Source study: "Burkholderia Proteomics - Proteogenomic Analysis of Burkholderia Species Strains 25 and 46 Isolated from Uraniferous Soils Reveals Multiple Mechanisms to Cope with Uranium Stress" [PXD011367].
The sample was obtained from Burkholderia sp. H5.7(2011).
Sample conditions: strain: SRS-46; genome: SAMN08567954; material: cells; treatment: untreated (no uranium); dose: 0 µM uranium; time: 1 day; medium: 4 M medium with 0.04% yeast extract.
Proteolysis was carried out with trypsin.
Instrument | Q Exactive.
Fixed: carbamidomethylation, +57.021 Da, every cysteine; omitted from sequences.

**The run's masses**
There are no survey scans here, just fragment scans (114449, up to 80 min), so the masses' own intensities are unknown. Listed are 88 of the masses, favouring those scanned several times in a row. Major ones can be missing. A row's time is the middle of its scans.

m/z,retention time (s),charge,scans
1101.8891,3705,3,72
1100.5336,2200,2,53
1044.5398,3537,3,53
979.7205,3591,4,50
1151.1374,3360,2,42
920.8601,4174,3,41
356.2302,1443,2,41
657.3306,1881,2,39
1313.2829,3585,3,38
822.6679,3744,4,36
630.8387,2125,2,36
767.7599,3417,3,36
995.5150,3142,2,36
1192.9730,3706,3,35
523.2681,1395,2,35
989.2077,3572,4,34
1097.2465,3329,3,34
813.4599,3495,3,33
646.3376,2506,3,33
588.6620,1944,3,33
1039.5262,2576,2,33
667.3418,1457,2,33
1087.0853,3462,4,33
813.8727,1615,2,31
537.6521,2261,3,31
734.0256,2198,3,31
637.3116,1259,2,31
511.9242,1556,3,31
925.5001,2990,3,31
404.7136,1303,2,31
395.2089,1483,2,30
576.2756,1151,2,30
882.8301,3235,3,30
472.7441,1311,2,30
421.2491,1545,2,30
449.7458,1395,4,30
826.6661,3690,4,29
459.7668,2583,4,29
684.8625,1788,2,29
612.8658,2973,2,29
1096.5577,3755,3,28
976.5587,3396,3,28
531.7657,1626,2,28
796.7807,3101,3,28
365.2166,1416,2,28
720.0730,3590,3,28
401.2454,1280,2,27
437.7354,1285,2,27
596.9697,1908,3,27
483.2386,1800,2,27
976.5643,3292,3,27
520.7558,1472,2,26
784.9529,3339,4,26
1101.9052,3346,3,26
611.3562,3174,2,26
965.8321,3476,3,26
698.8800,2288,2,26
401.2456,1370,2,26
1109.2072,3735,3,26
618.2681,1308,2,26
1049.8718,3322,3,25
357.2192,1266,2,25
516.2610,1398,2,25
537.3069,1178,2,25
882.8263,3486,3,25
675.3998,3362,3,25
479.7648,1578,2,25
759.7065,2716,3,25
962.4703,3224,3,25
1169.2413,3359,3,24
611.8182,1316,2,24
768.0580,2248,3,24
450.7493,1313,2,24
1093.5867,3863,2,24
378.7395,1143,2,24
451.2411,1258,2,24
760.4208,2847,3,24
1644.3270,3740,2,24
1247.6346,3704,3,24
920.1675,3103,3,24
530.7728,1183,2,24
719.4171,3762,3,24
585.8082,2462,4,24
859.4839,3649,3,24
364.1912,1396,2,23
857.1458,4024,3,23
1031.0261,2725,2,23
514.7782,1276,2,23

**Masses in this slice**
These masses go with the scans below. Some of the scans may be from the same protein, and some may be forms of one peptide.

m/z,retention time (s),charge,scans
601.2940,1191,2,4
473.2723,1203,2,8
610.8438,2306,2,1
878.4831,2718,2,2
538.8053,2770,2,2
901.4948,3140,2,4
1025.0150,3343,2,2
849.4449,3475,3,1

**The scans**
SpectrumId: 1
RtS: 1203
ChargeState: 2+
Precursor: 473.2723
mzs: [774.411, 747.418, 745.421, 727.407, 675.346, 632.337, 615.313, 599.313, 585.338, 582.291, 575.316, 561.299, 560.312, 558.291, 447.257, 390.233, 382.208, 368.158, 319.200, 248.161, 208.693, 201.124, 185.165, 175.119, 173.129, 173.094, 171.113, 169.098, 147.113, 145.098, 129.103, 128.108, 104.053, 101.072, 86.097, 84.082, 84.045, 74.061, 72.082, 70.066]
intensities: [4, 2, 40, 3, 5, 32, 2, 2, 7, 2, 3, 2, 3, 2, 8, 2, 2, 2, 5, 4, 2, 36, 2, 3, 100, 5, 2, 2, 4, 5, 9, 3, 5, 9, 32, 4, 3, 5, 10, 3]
Assignments: 147.113 is y1 +K | 248.161 is y2 +T | 319.200 is y3 +A | 390.233 is y4 +A | 447.257 is y5 +G | 575.316 is y6 +Q | 632.337 is y7 +G | 745.421 is y8 +I | 201.124 is b2 +TV | 129.103 is y1-H2O | 558.291 is y6-NH3 | 615.313 is y7-NH3 | 727.407 is y8-H2O | 74.061 is a1 | 173.129 is a2 | 145.098 is int. AT-CO | 171.113 is int. IG | 173.094 is int. AT | 72.082 is imm(V) | 84.045 is imm(Q-NH3) | 84.082 is imm(K-NH3) | 86.097 is imm(L/I) | 101.072 is imm(Q)
Candidate: TVIGQGAATK (99%)
From: a variant or close relative of Transketolase (BW685_06700, A0A1R1JGG5, Burkholderia ubonensis)

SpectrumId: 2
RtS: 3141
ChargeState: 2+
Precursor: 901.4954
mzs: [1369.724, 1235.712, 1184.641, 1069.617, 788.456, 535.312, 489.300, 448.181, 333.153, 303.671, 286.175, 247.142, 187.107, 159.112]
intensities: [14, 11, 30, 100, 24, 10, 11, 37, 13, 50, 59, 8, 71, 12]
Assignments: 489.300 is y5 | 788.456 is y8 +DAL | 1069.617 is y11 +PAI | 535.312 is y11++ | 1184.641 is y12 +D | 1369.724 is y14 +GQ | 187.107 is b2 +SV | 286.175 is b3 +V | 159.112 is a2 | 247.142 is int. VF | 333.153 is int. FGQ | 448.181 is int. FGQD
Candidate: SVVFGQDPAIDALAASIK (90%)
From: ATP-dependent Clp protease ATP-binding subunit ClpA (clpA, A0AA89CKU4, Burkholderia cepacia)

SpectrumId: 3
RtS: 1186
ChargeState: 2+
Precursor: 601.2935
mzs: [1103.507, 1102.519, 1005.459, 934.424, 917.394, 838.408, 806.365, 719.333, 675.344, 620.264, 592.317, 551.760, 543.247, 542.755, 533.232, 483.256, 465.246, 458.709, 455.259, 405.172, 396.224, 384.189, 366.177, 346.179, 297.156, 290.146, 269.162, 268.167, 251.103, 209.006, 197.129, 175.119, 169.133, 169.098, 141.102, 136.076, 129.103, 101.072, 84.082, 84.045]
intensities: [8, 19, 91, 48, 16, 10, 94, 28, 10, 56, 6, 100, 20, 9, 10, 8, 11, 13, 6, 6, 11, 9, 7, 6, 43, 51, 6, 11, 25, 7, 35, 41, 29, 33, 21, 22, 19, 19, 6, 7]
Assignments: 175.119 is y1 +R | 290.146 is y2 +D | 405.172 is y3 +D | 533.232 is y4 +Q | 620.264 is y5 +S | 719.333 is y6 +V | 806.365 is y7 +S | 934.424 is y8 +Q | 1005.459 is y9 +A | 1102.519 is y10 +P | 551.760 is y10++ | 197.129 is b2 +VP | 268.167 is b3 +A | 396.224 is b4 +Q | 483.256 is b5 +S | 917.394 is y8-NH3 | 458.709 is y8-H2O++ | 542.755 is y10-H2O++ | 543.247 is y10-NH3++ | 465.246 is b5-H2O | 169.133 is a2 | 455.259 is a5 | 141.102 is int. PA-CO | 169.098 is int. PA | 297.156 is int. PAQ | 384.189 is int. PAQS | 84.045 is imm(Q-NH3) | 101.072 is imm(Q)
Candidate: VPAQSVSQDDR (99%)
From: ATP-dependent Clp protease ATP-binding subunit ClpA (clpA, A0AA89CKU4, Burkholderia cepacia)

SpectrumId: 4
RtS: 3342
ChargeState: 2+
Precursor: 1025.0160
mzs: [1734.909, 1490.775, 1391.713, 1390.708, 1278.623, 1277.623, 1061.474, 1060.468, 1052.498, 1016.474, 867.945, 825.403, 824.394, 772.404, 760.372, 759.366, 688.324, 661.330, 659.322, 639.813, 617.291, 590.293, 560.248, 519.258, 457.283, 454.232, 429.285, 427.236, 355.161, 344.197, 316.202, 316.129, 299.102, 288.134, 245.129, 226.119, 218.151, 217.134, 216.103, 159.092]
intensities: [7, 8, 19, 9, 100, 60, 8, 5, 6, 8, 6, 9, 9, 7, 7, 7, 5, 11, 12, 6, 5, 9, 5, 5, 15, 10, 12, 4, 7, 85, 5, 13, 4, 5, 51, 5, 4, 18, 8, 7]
Assignments: 218.151 is y2 +AK | 519.258 is y4 +WD | 590.293 is y5 +A | 661.330 is y6 +A | 824.394 is y7 +Y | 1052.498 is y9 +EV | 1277.623 is y11 +PQ | 1390.708 is y12 +I | 316.129 is b2 +WE | 560.248 is b4 +PF | 659.322 is b5 +V | 772.404 is b6 +I | 288.134 is a2 | 344.197 is int. PFV | 355.161 is int. PQE | 454.232 is int. PQEV | 457.283 is int. PFVI | 617.291 is int. PQEVY | 159.092 is imm(W) | 825.403 is y7 M+1
Candidate: WEPFVIPQEVYAAWDAK (99%)
From: Transketolase (BW685_06700, A0A1R1JGG5, Burkholderia ubonensis)

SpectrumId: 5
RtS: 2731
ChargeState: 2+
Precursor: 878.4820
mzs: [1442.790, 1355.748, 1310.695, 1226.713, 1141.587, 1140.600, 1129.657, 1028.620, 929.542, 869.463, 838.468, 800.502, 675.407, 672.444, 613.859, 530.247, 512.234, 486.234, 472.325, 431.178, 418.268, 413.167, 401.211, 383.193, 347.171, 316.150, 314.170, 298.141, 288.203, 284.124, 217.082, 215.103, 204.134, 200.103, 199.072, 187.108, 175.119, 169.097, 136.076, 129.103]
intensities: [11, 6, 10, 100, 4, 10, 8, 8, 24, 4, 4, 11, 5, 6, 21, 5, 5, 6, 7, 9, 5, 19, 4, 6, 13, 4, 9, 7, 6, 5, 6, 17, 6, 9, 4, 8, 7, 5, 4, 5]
Assignments: 175.119 is y1 +R | 288.203 is y2 +L | 472.325 is y4 +AI | 672.444 is y6 +TV | 800.502 is y7 +Q | 929.542 is y8 +E | 1028.620 is y9 +V | 1129.657 is y10 +T | 1226.713 is y11 +P | 613.859 is y11++ | 1355.748 is y12 +E | 1442.790 is y13 +S | 215.103 is b2 +VD | 314.170 is b3 +V | 530.247 is b5 +SE | 383.193 is b4-H2O | 512.234 is b5-H2O | 187.108 is a2 | 199.072 is int. SE-H2O | 217.082 is int. SE | 298.141 is int. VSE-H2O | 316.150 is int. VSE | 431.178 is int. DVSE
Candidate: VDVSEPTVEQTVAILR (90%)

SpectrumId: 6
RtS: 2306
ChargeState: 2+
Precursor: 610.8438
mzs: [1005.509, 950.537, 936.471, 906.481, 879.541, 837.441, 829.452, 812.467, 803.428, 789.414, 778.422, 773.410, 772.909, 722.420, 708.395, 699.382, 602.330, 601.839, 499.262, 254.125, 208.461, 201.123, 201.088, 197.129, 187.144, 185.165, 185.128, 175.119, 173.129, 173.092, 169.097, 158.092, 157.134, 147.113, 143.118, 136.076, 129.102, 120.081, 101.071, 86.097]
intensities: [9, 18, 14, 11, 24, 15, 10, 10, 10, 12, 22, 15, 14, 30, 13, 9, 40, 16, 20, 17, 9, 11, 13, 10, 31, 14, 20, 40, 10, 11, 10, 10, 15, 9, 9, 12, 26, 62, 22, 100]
Assignments: 175.119 is y1 +R | 722.420 is y6 | 837.441 is y7 +D | 950.537 is y8 +L | 499.262 is b4 | 699.382 is b6 +SI | 812.467 is b7 +I | 158.092 is y1-NH3 | 254.125 is b2-NH3 | 601.839 is parent-H2O++ | 602.330 is parent-NH3++ | 173.129 is int. SI-CO | 201.123 is int. SI | 86.097 is imm(L/I) | 120.081 is imm(F)
Candidate: NRLDSIISFR (99%)
From: a variant or close relative of ATP-dependent Clp protease ATP-binding subunit ClpA (clpA, A0AA89CKU4, Burkholderia cepacia)

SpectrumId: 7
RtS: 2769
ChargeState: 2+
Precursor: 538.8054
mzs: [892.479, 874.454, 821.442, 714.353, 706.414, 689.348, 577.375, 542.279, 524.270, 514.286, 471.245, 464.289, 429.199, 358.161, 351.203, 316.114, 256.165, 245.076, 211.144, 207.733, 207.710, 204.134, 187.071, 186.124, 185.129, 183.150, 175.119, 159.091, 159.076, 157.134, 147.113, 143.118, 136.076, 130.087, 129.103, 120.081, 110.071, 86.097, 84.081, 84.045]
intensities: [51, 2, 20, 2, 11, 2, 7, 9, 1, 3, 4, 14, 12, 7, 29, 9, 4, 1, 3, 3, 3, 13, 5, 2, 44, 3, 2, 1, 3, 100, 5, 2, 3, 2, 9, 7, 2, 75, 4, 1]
Assignments: 147.113 is y1 +K | 204.134 is y2 +G | 351.203 is y3 +F | 464.289 is y4 +L | 577.375 is y5 +L | 706.414 is y6 +E | 821.442 is y7 +D | 892.479 is y8 +A | 185.129 is b2 +AL | 256.165 is b3 +A | 129.103 is y1-H2O | 130.087 is y1-NH3 | 186.124 is y2-H2O | 157.134 is a2 | 159.076 is int. AD-CO | 187.071 is int. AD | 245.076 is int. DE | 316.114 is int. ADE | 358.161 is int. DEL | 429.199 is int. LADE | 471.245 is int. DELL | 84.045 is imm(E-H2O) | 84.081 is imm(K-NH3) | 86.097 is imm(L/I) | 120.081 is imm(F)
Candidate: ALADELLFGK (99%)
From: ATP-dependent Clp protease ATP-binding subunit ClpA (clpA, A0AA89CKU4, Burkholderia cepacia)

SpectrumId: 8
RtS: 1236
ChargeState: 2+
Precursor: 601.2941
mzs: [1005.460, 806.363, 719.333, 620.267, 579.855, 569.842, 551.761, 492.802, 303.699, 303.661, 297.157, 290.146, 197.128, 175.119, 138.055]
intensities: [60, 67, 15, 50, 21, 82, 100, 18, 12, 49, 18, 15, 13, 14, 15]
Same precursor as scan 3. Shared peaks include that scan's b2, y1, y2, y5, y6, y7, y9 and y10++.
Assignments: 175.119 is y1 +R | 290.146 is y2 +D | 620.267 is y5 +SQD | 719.333 is y6 +V | 806.363 is y7 +S | 1005.460 is y9 +AQ | 551.761 is y10++ +P | 197.128 is b2 +VP | 297.157 is int. PAQ
Candidate: VPAQSVSQDDR (99%)
From: ATP-dependent Clp protease ATP-binding subunit ClpA (clpA, A0AA89CKU4, Burkholderia cepacia)

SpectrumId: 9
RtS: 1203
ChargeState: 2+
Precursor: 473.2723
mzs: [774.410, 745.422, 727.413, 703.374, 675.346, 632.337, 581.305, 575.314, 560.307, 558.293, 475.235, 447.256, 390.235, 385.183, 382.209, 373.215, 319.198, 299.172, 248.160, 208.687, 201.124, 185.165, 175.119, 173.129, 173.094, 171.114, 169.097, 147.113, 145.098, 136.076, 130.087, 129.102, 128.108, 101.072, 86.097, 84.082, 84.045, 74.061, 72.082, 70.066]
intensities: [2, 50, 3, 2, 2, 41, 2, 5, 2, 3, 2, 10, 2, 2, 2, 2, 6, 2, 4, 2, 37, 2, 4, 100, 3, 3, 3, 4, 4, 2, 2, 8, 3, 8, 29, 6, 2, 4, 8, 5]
The same precursor as scan 1 and at about the same time. Shared peaks include scan 1's y1, y2, y3, y4, y5, y6, y7 and y8.
Assignments: 147.113 is y1 +K | 248.160 is y2 +T | 319.198 is y3 +A | 390.235 is y4 +A | 447.256 is y5 +G | 575.314 is y6 +Q | 632.337 is y7 +G | 745.422 is y8 +I | 373.215 is y8++ | 201.124 is b2 +TV | 129.102 is y1-H2O | 130.087 is y1-NH3 | 558.293 is y6-NH3 | 727.413 is y8-H2O | 74.061 is a1 | 173.129 is a2 | 145.098 is int. AT-CO | 171.114 is int. IG | 173.094 is int. AT | 299.172 is int. IGQ | 72.082 is imm(V) | 84.045 is imm(Q-NH3) | 84.082 is imm(K-NH3) | 86.097 is imm(L/I) | 101.072 is imm(Q)
Candidate: TVIGQGAATK (99%)
From: a variant or close relative of Transketolase (BW685_06700, A0A1R1JGG5, Burkholderia ubonensis)

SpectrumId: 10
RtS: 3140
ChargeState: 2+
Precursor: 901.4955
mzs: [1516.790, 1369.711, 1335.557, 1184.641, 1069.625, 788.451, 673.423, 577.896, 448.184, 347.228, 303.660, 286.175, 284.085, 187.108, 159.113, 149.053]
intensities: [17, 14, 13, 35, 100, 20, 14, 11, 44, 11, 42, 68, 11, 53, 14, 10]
The same precursor as scan 2 and at about the same time. Recurring here: that scan's b2, b3, y8, y11 and y12.
Assignments: 347.228 is y3 +SIK | 673.423 is y7 | 788.451 is y8 +D | 1069.625 is y11 +PAI | 1184.641 is y12 +D | 1516.790 is y15 +FGQ | 187.108 is b2 +SV | 286.175 is b3 +V | 159.113 is a2 | 448.184 is int. FGQD
Candidate: SVVFGQDPAIDALAASIK (90%)
From: ATP-dependent Clp protease ATP-binding subunit ClpA (clpA, A0AA89CKU4, Burkholderia cepacia)

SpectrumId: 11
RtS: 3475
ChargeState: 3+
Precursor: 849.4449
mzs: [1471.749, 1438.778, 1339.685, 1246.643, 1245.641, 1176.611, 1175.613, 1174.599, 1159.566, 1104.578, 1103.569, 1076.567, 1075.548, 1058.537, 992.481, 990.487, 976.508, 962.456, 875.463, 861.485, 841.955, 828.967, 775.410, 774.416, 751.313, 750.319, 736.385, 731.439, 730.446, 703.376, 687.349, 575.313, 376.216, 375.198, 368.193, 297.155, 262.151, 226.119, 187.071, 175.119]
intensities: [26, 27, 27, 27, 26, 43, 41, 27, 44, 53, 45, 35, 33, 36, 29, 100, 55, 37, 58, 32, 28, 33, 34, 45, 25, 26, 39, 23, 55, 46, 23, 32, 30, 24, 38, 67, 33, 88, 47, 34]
Assignments: 376.216 is y4 | 730.446 is y8 | 861.485 is y9 +M | 976.508 is y10 +D | 1176.611 is y12 +SL | 1339.685 is y13 +Y | 1438.778 is y14 +V | 187.071 is b2 +GE | 775.410 is y15-NH3++
Candidate: GEVPDILANAQVYSLDMGALLAGTK (90%)
From: ATP-dependent Clp protease ATP-binding subunit ClpA (clpA, A0AA89CKU4, Burkholderia cepacia)
Likely interfering peptide: VGGEEFMVLLPQAALDTARSVGER, charge 3, m/z 849.11; its peaks: 175.119 is y1 | 774.416 is y7 | 875.463 is y8 | 962.456 is b9 | 990.487 is y9 | 1075.548 is b10 | 1103.569 is y10

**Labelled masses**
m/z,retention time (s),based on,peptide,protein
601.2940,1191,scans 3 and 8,VPAQSVSQDDR,clpA
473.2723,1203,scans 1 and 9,TVIGQGAATK,a variant or close relative of Transketolase (A0A1R1JGG5)
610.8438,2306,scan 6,NRLDSIISFR,a variant or close relative of clpA
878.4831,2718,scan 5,VDVSEPTVEQTVAILR,-
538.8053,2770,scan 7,ALADELLFGK,clpA
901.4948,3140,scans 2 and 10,SVVFGQDPAIDALAASIK,clpA
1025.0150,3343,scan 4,WEPFVIPQEVYAAWDAK,Transketolase (A0A1R1JGG5)
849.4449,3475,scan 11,GEVPDILANAQVYSLDMGALLAGTK,clpA

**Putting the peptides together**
- Scans 1, 4 and 9: 2 peptides of Transketolase (BW685_06700, A0A1R1JGG5, Burkholderia ubonensis) or of its close relatives.
- Scans 2, 3, 6, 7, 8, 10 and 11: 5 peptides of ATP-dependent Clp protease ATP-binding subunit ClpA (clpA, A0AA89CKU4, Burkholderia cepacia) or of its close relatives.